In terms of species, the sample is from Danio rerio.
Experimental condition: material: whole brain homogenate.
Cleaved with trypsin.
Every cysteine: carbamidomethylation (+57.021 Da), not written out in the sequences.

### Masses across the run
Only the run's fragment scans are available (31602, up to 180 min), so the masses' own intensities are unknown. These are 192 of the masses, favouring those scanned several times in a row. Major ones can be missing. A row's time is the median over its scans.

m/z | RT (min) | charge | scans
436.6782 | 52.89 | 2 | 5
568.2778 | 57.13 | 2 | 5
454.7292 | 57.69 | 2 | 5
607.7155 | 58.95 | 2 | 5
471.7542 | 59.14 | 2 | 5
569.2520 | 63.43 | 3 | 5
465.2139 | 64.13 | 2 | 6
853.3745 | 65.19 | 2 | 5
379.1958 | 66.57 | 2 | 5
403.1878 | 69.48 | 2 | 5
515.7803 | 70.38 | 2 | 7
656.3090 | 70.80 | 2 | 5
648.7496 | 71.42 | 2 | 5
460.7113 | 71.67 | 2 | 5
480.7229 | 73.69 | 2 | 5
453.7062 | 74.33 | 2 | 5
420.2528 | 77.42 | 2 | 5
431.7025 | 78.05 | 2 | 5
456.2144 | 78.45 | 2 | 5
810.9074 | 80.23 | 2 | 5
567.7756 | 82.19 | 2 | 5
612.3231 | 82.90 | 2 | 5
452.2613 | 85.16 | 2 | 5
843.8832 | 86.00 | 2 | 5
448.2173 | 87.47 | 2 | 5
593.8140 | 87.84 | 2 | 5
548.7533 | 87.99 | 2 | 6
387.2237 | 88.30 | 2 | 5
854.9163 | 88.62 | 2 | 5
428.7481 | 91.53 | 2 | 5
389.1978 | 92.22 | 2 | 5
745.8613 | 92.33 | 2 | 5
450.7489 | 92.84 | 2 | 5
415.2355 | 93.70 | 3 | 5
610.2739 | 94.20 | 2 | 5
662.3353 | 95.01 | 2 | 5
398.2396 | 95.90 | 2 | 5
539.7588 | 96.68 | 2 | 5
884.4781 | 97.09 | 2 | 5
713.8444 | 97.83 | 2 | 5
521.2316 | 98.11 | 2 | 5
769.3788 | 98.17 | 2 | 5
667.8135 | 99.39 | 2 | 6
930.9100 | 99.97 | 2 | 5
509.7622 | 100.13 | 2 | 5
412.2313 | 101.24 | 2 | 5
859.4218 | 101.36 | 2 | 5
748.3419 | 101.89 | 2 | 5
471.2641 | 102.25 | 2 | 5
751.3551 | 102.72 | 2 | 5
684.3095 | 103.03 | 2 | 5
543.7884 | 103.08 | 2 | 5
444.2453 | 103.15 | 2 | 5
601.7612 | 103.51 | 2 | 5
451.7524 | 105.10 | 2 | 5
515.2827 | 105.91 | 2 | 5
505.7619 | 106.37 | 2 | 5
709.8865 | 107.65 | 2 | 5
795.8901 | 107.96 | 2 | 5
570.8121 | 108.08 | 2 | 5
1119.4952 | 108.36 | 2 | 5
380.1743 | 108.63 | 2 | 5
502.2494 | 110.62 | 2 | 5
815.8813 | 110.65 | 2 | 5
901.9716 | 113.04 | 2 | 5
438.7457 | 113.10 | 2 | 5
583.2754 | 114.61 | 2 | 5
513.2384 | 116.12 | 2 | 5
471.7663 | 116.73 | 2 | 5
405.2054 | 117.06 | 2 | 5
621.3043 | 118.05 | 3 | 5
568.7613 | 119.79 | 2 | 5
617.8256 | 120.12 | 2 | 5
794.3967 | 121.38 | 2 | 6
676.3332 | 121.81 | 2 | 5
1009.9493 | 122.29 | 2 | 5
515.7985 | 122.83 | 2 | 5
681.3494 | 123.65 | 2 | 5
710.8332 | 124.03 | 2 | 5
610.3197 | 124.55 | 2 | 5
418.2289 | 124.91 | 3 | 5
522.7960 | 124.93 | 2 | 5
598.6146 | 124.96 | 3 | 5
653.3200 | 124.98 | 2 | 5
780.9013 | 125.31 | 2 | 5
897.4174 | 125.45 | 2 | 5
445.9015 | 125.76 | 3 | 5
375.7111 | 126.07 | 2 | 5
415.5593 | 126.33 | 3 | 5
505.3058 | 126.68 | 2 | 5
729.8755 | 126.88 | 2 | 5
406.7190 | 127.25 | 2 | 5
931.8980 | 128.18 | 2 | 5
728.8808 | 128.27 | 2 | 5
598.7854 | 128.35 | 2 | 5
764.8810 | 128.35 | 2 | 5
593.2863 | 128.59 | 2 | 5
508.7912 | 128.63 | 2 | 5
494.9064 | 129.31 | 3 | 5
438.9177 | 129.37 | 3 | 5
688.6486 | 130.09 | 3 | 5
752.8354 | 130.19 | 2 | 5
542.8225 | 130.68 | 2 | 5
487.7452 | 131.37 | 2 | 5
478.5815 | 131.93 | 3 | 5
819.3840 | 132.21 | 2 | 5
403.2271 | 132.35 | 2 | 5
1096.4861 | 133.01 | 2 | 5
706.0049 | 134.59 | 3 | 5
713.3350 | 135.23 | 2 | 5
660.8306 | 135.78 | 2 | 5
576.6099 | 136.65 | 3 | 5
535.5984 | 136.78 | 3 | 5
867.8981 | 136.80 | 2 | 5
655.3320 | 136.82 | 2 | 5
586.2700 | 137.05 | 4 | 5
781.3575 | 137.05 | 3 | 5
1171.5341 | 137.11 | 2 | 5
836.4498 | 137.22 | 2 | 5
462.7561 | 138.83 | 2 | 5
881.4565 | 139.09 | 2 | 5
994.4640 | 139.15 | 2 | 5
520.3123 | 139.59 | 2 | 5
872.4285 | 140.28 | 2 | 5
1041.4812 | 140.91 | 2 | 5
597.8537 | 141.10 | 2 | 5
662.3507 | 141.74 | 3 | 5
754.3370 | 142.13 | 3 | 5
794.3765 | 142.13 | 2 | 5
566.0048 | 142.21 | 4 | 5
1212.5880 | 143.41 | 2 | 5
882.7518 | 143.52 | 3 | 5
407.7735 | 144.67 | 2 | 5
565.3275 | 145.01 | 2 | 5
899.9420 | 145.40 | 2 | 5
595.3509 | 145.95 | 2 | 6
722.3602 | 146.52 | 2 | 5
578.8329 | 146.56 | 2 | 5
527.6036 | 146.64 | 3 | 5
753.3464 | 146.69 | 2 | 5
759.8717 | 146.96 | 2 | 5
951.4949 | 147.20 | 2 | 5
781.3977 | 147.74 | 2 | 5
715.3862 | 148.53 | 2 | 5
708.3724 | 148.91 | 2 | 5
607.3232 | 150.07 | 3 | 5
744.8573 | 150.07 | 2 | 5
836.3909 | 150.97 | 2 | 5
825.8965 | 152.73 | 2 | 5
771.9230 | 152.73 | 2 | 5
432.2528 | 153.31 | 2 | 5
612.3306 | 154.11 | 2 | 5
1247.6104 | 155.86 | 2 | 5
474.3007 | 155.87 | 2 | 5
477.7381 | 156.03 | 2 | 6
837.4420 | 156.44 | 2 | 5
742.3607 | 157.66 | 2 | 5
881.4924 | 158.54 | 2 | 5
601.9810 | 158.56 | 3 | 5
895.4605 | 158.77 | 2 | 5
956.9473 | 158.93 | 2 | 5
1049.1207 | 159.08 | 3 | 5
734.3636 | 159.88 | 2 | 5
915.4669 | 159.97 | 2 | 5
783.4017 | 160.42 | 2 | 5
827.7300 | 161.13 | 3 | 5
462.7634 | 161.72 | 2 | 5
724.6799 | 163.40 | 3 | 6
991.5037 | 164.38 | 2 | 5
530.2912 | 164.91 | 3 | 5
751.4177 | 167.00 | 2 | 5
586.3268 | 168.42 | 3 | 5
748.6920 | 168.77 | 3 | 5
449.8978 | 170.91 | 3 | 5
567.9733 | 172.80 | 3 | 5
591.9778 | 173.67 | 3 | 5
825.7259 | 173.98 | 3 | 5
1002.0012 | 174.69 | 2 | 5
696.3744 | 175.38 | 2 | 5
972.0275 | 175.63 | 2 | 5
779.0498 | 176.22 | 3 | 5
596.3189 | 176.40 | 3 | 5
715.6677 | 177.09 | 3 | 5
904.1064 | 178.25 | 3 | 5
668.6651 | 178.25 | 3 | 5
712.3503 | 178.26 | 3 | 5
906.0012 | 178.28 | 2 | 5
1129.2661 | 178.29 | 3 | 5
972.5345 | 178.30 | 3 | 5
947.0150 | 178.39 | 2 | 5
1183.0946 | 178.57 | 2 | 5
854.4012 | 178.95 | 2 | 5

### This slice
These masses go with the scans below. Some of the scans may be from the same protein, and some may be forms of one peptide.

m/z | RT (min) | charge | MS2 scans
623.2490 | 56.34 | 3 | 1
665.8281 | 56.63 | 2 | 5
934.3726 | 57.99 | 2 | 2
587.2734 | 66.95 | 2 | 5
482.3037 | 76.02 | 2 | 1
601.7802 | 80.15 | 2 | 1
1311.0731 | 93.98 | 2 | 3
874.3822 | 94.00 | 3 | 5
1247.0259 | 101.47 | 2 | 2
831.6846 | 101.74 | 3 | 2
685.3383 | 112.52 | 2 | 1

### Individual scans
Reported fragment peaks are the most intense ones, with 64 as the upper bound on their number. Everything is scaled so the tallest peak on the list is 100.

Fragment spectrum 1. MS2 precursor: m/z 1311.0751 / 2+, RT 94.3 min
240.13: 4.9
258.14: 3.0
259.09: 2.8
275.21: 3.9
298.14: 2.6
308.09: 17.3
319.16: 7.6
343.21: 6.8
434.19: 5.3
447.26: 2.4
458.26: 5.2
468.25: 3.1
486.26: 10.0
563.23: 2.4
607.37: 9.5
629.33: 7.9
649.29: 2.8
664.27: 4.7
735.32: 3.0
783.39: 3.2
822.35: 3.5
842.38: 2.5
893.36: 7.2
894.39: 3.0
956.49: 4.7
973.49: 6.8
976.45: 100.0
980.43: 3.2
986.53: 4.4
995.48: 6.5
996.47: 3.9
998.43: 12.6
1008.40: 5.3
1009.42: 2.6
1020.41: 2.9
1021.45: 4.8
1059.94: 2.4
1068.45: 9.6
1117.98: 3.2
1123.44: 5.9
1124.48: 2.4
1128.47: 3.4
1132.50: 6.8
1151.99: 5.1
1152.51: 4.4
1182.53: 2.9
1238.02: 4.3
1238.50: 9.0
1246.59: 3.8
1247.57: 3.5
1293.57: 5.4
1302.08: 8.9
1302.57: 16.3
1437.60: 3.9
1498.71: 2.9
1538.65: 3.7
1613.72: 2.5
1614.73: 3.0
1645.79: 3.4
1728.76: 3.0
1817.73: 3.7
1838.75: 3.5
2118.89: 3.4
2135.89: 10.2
Fragment ions: b2-H2O (240.13), b2 (258.14), int(PAE) (298.14), y3 (319.16), y4 (434.19), a4 (458.26), b4-H2O (468.25), b4 (486.26), y5 (563.23), y6 (664.27), y7 (735.32), b7 (783.39), y8 (822.35), y10 (1008.40), b20-NH3 2+ (1021.45), y21-NH3 2+ (1059.94), y21 2+ (1068.45), y22 2+ (1117.98), y11 (1123.44), b22 2+ (1151.99), b24 2+ (1238.02), y24-NH3 2+ (1238.50), prec-H2O 2+ (1302.08), prec-NH3 2+ (1302.57), y14 (1437.60), b14 (1498.71), y15 (1538.65), b15 (1613.72), b15 isotope (1614.73), b16 (1728.76), y18 (1838.75), y21-NH3 (2118.89), y21 (2135.89)
Best hit: KEEVPAENGETKADDDASATEDGDK (99%)

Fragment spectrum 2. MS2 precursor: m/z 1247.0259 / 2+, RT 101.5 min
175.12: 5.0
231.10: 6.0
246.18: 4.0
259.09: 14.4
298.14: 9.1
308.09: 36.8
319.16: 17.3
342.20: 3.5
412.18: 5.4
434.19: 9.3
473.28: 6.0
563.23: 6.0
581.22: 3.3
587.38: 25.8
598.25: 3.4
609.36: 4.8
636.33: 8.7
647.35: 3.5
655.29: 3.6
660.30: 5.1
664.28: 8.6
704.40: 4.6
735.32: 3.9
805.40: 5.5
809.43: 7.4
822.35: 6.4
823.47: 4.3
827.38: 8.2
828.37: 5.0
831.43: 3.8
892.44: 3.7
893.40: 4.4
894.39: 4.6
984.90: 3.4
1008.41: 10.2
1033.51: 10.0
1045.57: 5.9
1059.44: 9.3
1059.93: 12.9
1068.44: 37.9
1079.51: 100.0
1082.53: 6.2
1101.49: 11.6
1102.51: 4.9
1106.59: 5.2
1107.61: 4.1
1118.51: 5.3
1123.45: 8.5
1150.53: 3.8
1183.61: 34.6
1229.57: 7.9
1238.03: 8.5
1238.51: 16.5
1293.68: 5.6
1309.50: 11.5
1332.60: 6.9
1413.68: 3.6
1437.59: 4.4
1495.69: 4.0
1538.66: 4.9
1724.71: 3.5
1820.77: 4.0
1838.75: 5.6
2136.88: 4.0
Relative to scan 1, this peptide measures about 128.10 Da lighter. Recurring here: scan 1's y7, y8, y10, y11, y14, y15, y18 and y21 2+. Moved by the same mass: that scan's b7 to 655.29 (b6 here).
Fragment ions: a2 (231.10), b2 (259.09), int(PAE) (298.14), y3 (319.16), y4 (434.19), y5 (563.23), int(PAENGE) (598.25), b6 (655.29), y6 (664.28), y7 (735.32), y8 (822.35), y9 (893.40), y10 (1008.41), y21-H2O 2+ (1059.44), y21-NH3 2+ (1059.93), y21 2+ (1068.44), y11 (1123.45), prec-H2O 2+ (1238.03), prec-NH3 2+ (1238.51), y13 (1309.50), y14 (1437.59), y15 (1538.66), y17 (1724.71), y18-H2O (1820.77), y18 (1838.75)
Best hit: EEVPAENGETKADDDASATEDGDK (99%)

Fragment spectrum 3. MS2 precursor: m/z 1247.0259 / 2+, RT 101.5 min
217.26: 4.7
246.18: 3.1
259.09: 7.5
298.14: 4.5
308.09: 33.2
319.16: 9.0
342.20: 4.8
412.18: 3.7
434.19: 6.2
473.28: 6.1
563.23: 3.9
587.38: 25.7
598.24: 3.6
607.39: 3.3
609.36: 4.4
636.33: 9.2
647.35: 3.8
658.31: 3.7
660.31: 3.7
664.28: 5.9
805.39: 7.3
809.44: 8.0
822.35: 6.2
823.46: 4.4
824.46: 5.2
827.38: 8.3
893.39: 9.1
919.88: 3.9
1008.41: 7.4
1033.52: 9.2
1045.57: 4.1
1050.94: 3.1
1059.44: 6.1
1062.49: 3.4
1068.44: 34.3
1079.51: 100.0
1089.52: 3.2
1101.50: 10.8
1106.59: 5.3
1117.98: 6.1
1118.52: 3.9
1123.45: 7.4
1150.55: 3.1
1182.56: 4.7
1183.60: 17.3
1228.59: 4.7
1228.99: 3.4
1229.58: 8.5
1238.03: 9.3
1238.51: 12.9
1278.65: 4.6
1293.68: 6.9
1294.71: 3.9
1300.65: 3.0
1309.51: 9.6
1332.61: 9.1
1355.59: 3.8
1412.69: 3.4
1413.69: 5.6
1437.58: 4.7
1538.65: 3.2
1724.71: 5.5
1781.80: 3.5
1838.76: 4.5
Same precursor as scan 2 and at about the same time. The peaks in common include scan 2's y9, y10, y11, y13, y15, y17, y18 and y21 2+.
Fragment ions: b2 (259.09), int(PAE) (298.14), y3 (319.16), int(PAEN) (412.18), y4 (434.19), y5 (563.23), y6 (664.28), y8 (822.35), y9 (893.39), y18 2+ (919.88), y10 (1008.41), y21-H2O 2+ (1059.44), y21 2+ (1068.44), y22 2+ (1117.98), y11 (1123.45), prec-H2O 2+ (1238.03), prec-NH3 2+ (1238.51), y13 (1309.51), y15 (1538.65), y17 (1724.71), y18 (1838.76)
Best hit: EEVPAENGETKADDDASATEDGDK (99%)

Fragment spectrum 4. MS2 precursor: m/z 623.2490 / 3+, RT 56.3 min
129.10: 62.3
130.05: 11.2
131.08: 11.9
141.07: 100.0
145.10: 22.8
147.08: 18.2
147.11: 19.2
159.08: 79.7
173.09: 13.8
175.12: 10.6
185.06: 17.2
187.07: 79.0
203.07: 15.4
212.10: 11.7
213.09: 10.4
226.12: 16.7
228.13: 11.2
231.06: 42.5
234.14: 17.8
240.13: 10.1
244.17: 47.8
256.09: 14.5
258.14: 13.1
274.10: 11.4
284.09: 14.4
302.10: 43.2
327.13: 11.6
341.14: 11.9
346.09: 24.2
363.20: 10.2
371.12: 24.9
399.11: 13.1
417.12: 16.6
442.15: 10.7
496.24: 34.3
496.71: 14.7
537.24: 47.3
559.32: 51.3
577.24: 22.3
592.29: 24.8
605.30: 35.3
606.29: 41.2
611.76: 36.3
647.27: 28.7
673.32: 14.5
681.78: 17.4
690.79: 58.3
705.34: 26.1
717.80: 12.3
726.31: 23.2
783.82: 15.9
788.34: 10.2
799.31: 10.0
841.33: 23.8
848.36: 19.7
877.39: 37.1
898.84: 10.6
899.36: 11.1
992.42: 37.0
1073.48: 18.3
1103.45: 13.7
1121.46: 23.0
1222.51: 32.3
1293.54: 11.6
Fragment ions: y1-H2O (130.05), int(AT-CO) (145.10), a2 (159.08), int(AT) (173.09), b2 (187.07), int(DD-CO) (203.07), int(DD) (231.06), int(KE-H2O) (240.13), int(KE) (258.14), a3 (274.10), b3-H2O (284.09), b3 (302.10), int(DDD) (346.09), b4-H2O (399.11), b4 (417.12), y9 2+ (496.71), y5 (577.24), y11 2+ (611.76), y12 2+ (647.27), y13-H2O 2+ (681.78), y13 2+ (690.79), y6 (705.34), y14 2+ (726.31), y15 2+ (783.82), y16 2+ (841.33), y8 (877.39), y17 2+ (898.84), y9 (992.42), y10-H2O (1103.45), y10 (1121.46), y11 (1222.51), y12 (1293.54)
Best hit: ADDDASATEDGDKKEDGE (99%)

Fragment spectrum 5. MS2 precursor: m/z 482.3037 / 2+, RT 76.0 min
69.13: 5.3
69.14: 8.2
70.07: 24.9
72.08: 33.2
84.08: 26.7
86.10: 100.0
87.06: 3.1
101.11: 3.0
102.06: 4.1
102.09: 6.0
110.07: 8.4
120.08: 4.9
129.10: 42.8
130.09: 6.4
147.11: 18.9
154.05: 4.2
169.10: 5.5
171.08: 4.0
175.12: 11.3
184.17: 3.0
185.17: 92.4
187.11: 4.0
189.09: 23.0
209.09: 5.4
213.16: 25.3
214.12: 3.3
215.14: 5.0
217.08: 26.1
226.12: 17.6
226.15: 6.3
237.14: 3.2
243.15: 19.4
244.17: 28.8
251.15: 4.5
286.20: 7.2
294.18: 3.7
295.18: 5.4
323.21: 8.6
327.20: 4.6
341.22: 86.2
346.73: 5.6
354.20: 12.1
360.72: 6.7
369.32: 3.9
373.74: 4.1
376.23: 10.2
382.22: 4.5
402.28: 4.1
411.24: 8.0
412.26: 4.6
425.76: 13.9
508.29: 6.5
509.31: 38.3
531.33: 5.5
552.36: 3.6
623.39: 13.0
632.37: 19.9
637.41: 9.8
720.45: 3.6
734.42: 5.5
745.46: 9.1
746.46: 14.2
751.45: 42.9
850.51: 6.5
Fragment ions: Imm-P (70.07), Imm-V (72.08), Imm-K-NH3 (84.08), Imm-L/I (86.10), Imm-N (87.06), Imm-K (101.11), y1-H2O (129.10), y1-NH3 (130.09), y1 (147.11), int(PA) (169.10), a2 (185.17), b2 (213.16), int(VN) (214.12), y2-H2O (226.15), int(NK) (243.15), y2 (244.17), y3-H2O (323.21), b3 (327.20), y3 (341.22), b7 2+ (360.72), y7 2+ (376.23), int(NKPA) (411.24), y4 (412.26), y8 2+ (425.76), y5 (509.31), b5 (552.36), b6 (623.39), y6 (637.41), b7 (720.45), y7-NH3 (734.42), y7 (751.45), y8 (850.51)
Best hit: LVNKPAPPK (99%)
Likely co-fragmented peptide: SEITEVKR, charge 2, m/z 481.27; its peaks: y1 (175.12), b2 (217.08), y3 (402.28), y4 (531.33), y5 (632.37), y6 (745.46)

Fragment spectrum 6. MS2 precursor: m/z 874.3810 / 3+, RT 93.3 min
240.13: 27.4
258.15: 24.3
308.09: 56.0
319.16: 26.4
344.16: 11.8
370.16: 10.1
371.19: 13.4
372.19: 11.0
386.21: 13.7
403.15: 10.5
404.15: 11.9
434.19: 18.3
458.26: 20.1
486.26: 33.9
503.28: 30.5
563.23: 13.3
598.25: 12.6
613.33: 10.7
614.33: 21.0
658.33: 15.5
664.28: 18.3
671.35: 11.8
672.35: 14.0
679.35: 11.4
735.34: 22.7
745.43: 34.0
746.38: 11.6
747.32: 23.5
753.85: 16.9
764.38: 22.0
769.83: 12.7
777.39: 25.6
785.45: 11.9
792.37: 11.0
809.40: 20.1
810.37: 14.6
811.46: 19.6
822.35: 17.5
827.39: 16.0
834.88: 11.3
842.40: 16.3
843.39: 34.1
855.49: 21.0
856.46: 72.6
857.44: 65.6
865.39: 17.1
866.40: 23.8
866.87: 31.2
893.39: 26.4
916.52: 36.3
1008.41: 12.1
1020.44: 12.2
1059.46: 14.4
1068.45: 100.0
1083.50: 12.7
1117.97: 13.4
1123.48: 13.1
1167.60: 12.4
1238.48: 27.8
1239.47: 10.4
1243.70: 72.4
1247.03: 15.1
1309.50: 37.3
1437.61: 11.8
The same neutral mass as scan 1, at another charge. Recurring here: that scan's y4, y5, y6, y8, y10, y14, y21 2+ and y22 2+.
Fragment ions: b2-H2O (240.13), b2 (258.15), y3 (319.16), b3-NH3 (370.16), int(TEDG) (403.15), y4 (434.19), a4 (458.26), b4 (486.26), y5 (563.23), int(PAENGE) (598.25), y6 (664.28), y15 2+ (769.83), y8 (822.35), y9 (893.39), y10 (1008.41), y21-H2O 2+ (1059.46), y21 2+ (1068.45), b10 (1083.50), y22 2+ (1117.97), y12 (1238.48), y24 2+ (1247.03), y13 (1309.50), y14 (1437.61)
Best hit: KEEVPAENGETKADDDASATEDGDK (99%)

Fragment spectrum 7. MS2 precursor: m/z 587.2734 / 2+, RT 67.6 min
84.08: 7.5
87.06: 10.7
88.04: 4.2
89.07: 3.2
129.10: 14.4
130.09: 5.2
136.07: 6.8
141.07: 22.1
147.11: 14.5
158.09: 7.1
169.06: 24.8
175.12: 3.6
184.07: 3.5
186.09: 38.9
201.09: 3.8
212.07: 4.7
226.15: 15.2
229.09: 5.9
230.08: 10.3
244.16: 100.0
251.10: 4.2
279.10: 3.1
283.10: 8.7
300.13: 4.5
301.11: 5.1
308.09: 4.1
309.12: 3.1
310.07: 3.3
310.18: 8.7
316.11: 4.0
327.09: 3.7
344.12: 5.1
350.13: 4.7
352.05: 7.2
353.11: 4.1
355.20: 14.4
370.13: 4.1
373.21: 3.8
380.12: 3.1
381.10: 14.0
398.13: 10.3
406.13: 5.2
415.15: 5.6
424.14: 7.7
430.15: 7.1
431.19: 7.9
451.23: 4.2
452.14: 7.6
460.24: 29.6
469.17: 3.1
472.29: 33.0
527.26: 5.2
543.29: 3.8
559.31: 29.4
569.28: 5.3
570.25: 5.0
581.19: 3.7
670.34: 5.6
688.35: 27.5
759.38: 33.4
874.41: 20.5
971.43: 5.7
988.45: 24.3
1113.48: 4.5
Fragment ions: Imm-K-NH3 (84.08), Imm-N (87.06), Imm-D (88.04), y1-H2O (129.10), y1-NH3 (130.09), y1 (147.11), a2 (158.09), b2-NH3 (169.06), b2 (186.09), int(AE) (201.09), y2-H2O (226.15), int(NN) (229.09), int(ND) (230.08), y2 (244.16), b3-NH3 (283.10), b3 (300.13), int(NDA) (301.11), int(DAE) (316.11), int(NND) (344.12), y3-H2O (355.20), y3 (373.21), b4-NH3 (398.13), b4 (415.15), int(NDAE) (430.15), y4 (460.24), b5-NH3 (469.17), y5 (559.31), y6-H2O (670.34), y6 (688.35), y7 (759.38), y8 (874.41), y9-NH3 (971.43), y9 (988.45)
Best hit: ANNDAEVSEPK (99%)

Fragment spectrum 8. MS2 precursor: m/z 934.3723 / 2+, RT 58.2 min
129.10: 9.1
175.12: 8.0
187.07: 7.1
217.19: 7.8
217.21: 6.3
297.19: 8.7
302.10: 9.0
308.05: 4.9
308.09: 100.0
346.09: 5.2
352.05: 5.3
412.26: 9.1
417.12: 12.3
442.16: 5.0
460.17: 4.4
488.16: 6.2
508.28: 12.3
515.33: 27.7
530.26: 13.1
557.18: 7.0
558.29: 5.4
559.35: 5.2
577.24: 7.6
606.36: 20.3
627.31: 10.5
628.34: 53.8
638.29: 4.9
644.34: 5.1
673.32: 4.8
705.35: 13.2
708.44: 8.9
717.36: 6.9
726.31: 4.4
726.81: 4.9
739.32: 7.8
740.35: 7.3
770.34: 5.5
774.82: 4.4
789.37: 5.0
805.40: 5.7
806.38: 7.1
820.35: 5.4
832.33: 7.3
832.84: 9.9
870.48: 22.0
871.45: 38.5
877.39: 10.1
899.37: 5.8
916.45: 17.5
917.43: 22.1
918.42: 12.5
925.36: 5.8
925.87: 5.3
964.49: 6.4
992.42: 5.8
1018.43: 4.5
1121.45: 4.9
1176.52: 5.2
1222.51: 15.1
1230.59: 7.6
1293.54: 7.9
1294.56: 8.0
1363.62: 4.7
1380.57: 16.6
The same neutral mass as scan 4, at another charge, but 2 min later. Recurring here: that scan's y5, y6, y8, y9, y10, y11, y12 and y14 2+.
Fragment ions: b2 (187.07), b3 (302.10), int(DDD) (346.09), b4 (417.12), a5 (460.17), b5 (488.16), b6-H2O (557.18), y5 (577.24), y6 (705.35), y14 2+ (726.31), y14 2+ isotope (726.81), b15 2+ (774.82), b16 2+ (832.33), y16-NH3 2+ (832.84), y8 (877.39), prec-H2O 2+ (925.36), prec-NH3 2+ (925.87), y9 (992.42), y10 (1121.45), y11 (1222.51), y12 (1293.54), y13 (1380.57)
Best hit: ADDDASATEDGDKKEDGE (99%)

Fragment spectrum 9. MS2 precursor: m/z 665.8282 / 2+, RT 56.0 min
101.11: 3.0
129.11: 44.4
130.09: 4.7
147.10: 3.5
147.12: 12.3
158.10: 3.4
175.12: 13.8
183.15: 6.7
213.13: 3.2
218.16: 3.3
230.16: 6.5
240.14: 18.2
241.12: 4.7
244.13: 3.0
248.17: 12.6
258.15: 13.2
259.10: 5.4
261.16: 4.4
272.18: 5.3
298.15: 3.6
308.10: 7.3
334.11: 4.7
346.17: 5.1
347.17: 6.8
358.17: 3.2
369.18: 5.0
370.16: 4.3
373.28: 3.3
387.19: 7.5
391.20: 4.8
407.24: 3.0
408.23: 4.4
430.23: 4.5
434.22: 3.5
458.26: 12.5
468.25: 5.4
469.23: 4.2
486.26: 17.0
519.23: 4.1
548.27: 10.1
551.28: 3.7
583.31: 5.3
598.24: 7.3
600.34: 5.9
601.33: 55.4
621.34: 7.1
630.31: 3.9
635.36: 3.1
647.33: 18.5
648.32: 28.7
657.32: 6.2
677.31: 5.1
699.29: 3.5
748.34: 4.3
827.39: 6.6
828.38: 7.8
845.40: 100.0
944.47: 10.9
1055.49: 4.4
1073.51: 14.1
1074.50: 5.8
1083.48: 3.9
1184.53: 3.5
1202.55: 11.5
Relative to scan 1, this peptide measures about 1290.49 Da lighter. Shared peaks include scan 1's b4. Moved by the same mass: that scan's y18 to 548.27 (y5 here), y21 to 845.40 (y8 here).
Fragment ions: b3-H2O (369.18), b3-NH3 (370.16), b3 (387.19), y4 (434.22), a4 (458.26), b4-H2O (468.25), b4-NH3 (469.23), b4 (486.26), y5 (548.27), b5 (583.31), int(PAENGE) (598.24), prec-NH3 2+ (657.32), y6 (677.31), y7 (748.34), y8-H2O (827.39), y8-NH3 (828.38), y8 (845.40), y9 (944.47), y10-H2O (1055.49), y10 (1073.51), b10 (1083.48), b11 (1184.53), y11 (1202.55)
Best hit: KEEVPAENGETK (99%)

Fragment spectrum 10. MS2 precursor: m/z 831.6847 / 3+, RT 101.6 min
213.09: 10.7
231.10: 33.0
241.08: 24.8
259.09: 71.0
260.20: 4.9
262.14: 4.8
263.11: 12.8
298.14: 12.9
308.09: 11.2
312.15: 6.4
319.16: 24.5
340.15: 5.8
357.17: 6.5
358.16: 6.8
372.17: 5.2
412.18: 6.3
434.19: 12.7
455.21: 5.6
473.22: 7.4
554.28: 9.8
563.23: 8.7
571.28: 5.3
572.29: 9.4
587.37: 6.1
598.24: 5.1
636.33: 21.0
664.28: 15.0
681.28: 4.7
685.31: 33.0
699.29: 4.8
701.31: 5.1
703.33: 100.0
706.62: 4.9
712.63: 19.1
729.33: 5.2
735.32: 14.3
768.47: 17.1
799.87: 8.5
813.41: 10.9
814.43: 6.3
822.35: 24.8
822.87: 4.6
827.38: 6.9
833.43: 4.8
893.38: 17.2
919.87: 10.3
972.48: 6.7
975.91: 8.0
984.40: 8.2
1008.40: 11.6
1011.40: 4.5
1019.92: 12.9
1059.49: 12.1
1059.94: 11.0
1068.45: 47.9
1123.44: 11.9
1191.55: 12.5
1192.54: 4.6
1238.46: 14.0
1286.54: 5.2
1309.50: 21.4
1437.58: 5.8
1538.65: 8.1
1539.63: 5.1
Same neutral mass as scan 2, in a different charge state and at about the same time. The peaks in common include that scan's y8, y9, y10, y11, y13, y14, y15 and y21 2+.
Fragment ions: a2 (231.10), b2-H2O (241.08), b2 (259.09), y2 (262.14), int(PAE) (298.14), y3 (319.16), b3-H2O (340.15), b3 (358.16), int(PAEN) (412.18), y4 (434.19), b4 (455.21), y5 (563.23), int(PAENGE) (598.24), y6 (664.28), y21 3+ (712.63), y7 (735.32), y8 (822.35), y9 (893.38), y18 2+ (919.87), y19 2+ (984.40), y10 (1008.40), y20-NH3 2+ (1011.40), y20 2+ (1019.92), y21-NH3 2+ (1059.94), y21 2+ (1068.45), y11 (1123.44), y12 (1238.46), y13 (1309.50), y14 (1437.58), y15 (1538.65)
Best hit: EEVPAENGETKADDDASATEDGDK (99%)

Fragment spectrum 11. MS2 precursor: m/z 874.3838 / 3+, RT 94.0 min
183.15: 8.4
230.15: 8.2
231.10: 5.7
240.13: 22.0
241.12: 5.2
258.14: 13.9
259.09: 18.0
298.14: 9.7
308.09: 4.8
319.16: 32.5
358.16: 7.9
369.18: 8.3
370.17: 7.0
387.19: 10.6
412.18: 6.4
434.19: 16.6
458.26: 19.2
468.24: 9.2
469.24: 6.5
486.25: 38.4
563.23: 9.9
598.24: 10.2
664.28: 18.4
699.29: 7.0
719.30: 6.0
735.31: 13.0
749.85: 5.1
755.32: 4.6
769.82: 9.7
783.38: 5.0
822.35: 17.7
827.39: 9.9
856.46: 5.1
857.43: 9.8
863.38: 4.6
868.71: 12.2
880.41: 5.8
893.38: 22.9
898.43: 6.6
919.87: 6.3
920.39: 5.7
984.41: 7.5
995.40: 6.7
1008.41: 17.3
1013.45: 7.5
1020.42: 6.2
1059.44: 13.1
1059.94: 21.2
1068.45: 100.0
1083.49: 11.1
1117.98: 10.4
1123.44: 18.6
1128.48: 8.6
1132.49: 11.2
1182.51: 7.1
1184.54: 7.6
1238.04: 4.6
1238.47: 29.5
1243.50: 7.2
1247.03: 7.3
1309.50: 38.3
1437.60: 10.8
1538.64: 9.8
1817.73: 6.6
The same neutral mass as scan 1, at another charge and at about the same time. The peaks in common include that scan's y7, y8, y10, y11, y14, y15, y21 2+ and y22 2+.
Fragment ions: a2 (230.15), b2-H2O (240.13), b2-NH3 (241.12), b2 (258.14), int(EE) (259.09), int(PAE) (298.14), y3 (319.16), int(EEV) (358.16), b3-H2O (369.18), b3 (387.19), int(PAEN) (412.18), y4 (434.19), a4 (458.26), b4-H2O (468.24), b4 (486.25), y5 (563.23), int(PAENGE) (598.24), y6 (664.28), y14 2+ (719.30), y7 (735.31), b14 2+ (749.85), y15 2+ (769.82), b7 (783.38), y8 (822.35), prec-NH3 3+ (868.71), y9 (893.38), y18 2+ (919.87), y19 2+ (984.41), y10 (1008.41), y21-H2O 2+ (1059.44), y21-NH3 2+ (1059.94), y21 2+ (1068.45), b10 (1083.49), y22 2+ (1117.98), y11 (1123.44), y23 2+ (1182.51), b11 (1184.54), y12 (1238.47), y24 2+ (1247.03), y13 (1309.50), y14 (1437.60), y15 (1538.64)
Best hit: KEEVPAENGETKADDDASATEDGDK (99%)

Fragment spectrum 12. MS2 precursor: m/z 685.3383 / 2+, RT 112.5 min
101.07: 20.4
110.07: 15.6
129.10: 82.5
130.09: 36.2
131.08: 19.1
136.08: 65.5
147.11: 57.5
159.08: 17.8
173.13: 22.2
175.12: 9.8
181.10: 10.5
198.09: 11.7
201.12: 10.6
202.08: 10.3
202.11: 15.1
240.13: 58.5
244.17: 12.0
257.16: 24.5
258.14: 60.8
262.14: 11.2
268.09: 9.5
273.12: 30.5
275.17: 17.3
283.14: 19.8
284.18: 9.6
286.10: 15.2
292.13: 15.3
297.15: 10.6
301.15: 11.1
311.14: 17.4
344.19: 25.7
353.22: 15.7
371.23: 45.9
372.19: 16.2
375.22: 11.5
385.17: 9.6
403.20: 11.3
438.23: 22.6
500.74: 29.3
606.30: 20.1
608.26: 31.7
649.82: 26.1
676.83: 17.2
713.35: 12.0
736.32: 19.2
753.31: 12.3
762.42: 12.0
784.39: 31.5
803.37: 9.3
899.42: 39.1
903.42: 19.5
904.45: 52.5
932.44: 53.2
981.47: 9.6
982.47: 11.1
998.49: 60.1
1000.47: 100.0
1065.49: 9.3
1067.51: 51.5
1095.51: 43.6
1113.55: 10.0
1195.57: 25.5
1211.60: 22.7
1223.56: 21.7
Fragment ions: Imm-Q (101.07), y1-H2O (129.10), y1-NH3 (130.09), Imm-Y (136.08), y1 (147.11), y2-H2O (257.16), y2-NH3 (258.14), y2 (275.17), b3-NH3 (283.14), y3 (438.23), prec-NH3 2+ (676.83), a8 (904.45), b8 (932.44), a9 (1067.51), b9 (1095.51), a10 (1195.57), b10 (1223.56)
Best hit: KGNRM(ox)PMTYQK (35%); or KGNRMPM(ox)TYQK (20%); or another sequence or form (45%)
Likely co-fragmented peptide: EKIPPNWEETK, charge 2, m/z 685.85; its peaks: b3 (371.23), y7 (903.42), y8 (1000.47), y9 (1113.55)

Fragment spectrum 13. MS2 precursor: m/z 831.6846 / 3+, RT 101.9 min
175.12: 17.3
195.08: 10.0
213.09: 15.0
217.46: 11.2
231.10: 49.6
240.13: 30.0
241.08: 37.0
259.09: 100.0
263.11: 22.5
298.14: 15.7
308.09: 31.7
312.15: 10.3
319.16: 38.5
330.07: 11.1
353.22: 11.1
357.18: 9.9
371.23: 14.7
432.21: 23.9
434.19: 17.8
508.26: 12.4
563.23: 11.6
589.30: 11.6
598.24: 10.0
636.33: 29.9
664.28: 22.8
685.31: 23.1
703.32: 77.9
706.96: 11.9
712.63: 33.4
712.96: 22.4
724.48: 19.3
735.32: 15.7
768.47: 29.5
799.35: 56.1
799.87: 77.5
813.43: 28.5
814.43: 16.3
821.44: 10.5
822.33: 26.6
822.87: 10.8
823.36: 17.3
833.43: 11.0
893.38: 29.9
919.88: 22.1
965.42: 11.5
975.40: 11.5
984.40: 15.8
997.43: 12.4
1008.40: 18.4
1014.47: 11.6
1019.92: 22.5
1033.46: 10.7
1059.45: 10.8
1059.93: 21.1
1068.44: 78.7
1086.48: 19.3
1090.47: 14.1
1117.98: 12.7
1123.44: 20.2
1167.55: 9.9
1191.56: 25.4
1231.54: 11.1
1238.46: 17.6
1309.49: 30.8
The same precursor as scan 10 and at about the same time. Recurring here: that scan's y11, y12, y13, y18 2+, y19 2+, y20 2+, y21 2+ and y21 3+.
Fragment ions: a2 (231.10), b2-H2O (241.08), b2 (259.09), int(PAE) (298.14), y3 (319.16), y4 (434.19), y5 (563.23), int(PAENGE) (598.24), y6 (664.28), y21 3+ (712.63), y7 (735.32), y9 (893.38), y18 2+ (919.88), y19-H2O 2+ (975.40), y19 2+ (984.40), y10 (1008.40), y20 2+ (1019.92), y21-H2O 2+ (1059.45), y21-NH3 2+ (1059.93), y21 2+ (1068.44), y22 2+ (1117.98), y11 (1123.44), y12 (1238.46), y13 (1309.49)
Best hit: EEVPAENGETKADDDASATEDGDK (99%)

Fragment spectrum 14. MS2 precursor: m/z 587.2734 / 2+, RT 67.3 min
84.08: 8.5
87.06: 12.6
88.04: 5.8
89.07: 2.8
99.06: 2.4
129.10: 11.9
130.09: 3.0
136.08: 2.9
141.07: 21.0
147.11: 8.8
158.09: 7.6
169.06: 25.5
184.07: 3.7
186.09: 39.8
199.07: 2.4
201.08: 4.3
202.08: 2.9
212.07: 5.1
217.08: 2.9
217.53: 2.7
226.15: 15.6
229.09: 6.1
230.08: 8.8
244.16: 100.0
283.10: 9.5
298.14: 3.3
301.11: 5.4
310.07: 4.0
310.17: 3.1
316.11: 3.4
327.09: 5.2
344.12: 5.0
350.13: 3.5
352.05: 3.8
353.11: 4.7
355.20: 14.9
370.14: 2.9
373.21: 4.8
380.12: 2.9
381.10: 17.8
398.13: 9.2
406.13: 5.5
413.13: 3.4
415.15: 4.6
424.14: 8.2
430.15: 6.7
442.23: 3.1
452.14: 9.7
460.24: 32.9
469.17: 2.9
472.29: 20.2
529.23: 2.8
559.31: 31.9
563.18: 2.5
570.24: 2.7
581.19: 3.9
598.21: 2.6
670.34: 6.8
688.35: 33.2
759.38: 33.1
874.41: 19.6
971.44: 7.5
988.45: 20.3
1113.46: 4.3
Same precursor as scan 7 and at about the same time. Recurring here: scan 7's y2, y3, y4, y5, y6, y7, y8 and y9.
Fragment ions: Imm-K-NH3 (84.08), Imm-N (87.06), Imm-D (88.04), y1-H2O (129.10), y1-NH3 (130.09), y1 (147.11), a2 (158.09), b2-NH3 (169.06), b2 (186.09), int(SE-H2O) (199.07), int(AE) (201.08), int(ND-CO) (202.08), int(SE) (217.08), y2-H2O (226.15), int(NN) (229.09), int(ND) (230.08), y2 (244.16), b3-NH3 (283.10), int(NDA) (301.11), int(DAE) (316.11), int(NND) (344.12), y3-H2O (355.20), y3 (373.21), b4-NH3 (398.13), int(NDAE) (430.15), y4-H2O (442.23), y4 (460.24), b5-NH3 (469.17), y5 (559.31), b6-NH3 (598.21), y6-H2O (670.34), y6 (688.35), y7 (759.38), y8 (874.41), y9 (988.45)
Best hit: ANNDAEVSEPK (99%)

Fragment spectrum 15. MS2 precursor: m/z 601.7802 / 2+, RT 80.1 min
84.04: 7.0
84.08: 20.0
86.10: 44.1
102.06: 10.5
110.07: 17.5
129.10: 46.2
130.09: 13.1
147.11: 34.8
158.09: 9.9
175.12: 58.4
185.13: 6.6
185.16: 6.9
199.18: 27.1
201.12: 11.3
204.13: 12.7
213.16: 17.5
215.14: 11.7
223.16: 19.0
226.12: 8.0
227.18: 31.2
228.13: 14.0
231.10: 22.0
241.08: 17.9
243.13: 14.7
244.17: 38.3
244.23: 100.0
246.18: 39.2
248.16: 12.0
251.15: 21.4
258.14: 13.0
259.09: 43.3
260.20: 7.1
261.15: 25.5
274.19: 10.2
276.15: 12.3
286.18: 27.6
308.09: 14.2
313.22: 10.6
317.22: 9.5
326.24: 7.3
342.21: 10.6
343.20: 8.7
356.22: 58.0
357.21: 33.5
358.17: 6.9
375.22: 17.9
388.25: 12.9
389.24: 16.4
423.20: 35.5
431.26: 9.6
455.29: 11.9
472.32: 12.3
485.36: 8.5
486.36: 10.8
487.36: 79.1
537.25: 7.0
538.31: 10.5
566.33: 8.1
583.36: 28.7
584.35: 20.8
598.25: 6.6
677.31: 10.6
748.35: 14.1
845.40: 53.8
Relative to scan 9, this peptide measures about 128.10 Da lighter. The peaks in common include scan 9's y6, y7 and y8. Moved by the same mass: that scan's b3 to 259.09 (b2 here).
Fragment ions: Imm-E-H2O (84.04), Imm-K-NH3 (84.08), a1 (102.06), y1-H2O (129.10), y1-NH3 (130.09), y1 (147.11), a2 (231.10), b2-H2O (241.08), y2 (248.16), b2 (259.09), y8 2+ (423.20), y6 (677.31), y7 (748.35), y8 (845.40)
Best hit: EEVPAENGETK (99%)

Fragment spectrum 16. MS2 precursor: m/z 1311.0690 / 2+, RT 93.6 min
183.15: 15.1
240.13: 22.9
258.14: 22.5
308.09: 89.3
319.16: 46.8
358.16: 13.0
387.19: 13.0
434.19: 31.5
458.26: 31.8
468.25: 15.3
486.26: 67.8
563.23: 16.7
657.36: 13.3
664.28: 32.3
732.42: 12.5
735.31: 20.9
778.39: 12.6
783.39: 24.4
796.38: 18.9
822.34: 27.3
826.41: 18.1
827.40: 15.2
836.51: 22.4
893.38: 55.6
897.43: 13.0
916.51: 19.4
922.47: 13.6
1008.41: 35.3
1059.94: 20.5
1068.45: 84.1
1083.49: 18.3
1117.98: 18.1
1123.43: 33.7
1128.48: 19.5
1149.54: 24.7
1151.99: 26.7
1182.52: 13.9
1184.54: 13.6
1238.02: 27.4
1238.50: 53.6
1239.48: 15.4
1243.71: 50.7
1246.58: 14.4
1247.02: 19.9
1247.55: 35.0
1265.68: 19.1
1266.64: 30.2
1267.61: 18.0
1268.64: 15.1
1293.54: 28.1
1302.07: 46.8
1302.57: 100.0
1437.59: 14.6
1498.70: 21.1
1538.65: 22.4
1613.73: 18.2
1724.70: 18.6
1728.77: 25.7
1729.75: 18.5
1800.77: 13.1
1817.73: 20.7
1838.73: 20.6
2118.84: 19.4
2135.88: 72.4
The same neutral mass as scan 6, at another charge and at about the same time. The peaks in common include that scan's y6, y8, y9, y10, y14, y21 2+, y22 2+ and y24 2+.
Fragment ions: b2-H2O (240.13), b2 (258.14), y3 (319.16), int(EEV) (358.16), b3 (387.19), y4 (434.19), a4 (458.26), b4-H2O (468.25), b4 (486.26), y5 (563.23), y6 (664.28), y7 (735.31), b7 (783.39), y8 (822.34), y9 (893.38), b8 (897.43), y10 (1008.41), y21-NH3 2+ (1059.94), y21 2+ (1068.45), b10 (1083.49), y22 2+ (1117.98), y11 (1123.43), b22 2+ (1151.99), b11 (1184.54), b24 2+ (1238.02), y24-NH3 2+ (1238.50), y24 2+ (1247.02), prec-H2O 2+ (1302.07), prec-NH3 2+ (1302.57), y14 (1437.59), b14 (1498.70), y15 (1538.65), b15 (1613.73), y17 (1724.70), b16 (1728.77), y18 (1838.73), y21-NH3 (2118.84), y21 (2135.88)
Best hit: KEEVPAENGETKADDDASATEDGDK (99%)

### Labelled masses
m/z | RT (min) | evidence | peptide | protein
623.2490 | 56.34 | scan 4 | ADDDASATEDGDKKEDGE | hmgn1b
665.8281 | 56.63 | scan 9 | KEEVPAENGETK | hmgn1b
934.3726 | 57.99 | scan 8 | ADDDASATEDGDKKEDGE | hmgn1b
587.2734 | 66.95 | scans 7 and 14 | ANNDAEVSEPK | hmgn1b
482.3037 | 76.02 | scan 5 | LVNKPAPPK | hmgn1b
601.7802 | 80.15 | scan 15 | EEVPAENGETK | hmgn1b
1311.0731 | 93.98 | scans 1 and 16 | KEEVPAENGETKADDDASATEDGDK | hmgn1b
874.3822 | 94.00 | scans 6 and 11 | KEEVPAENGETKADDDASATEDGDK | hmgn1b
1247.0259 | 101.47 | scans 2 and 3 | EEVPAENGETKADDDASATEDGDK | hmgn1b
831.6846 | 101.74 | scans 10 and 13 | EEVPAENGETKADDDASATEDGDK | hmgn1b
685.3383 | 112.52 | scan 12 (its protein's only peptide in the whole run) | KGNRM(ox)PMTYQK (only a guess) | spi2, if the peptide is right (rests on one peptide)

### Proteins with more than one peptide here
- Scans 1, 2, 3, 4, 5, 6, 7, 8, 9, 10, 11, 13, 14, 15 and 16: 7 peptides of Non-histone chromosomal protein HMG-like (hmgn1b, A0A0R4IBX9). These scans cover residues 7-17, 23-31 and 58-87 of its 87 residues.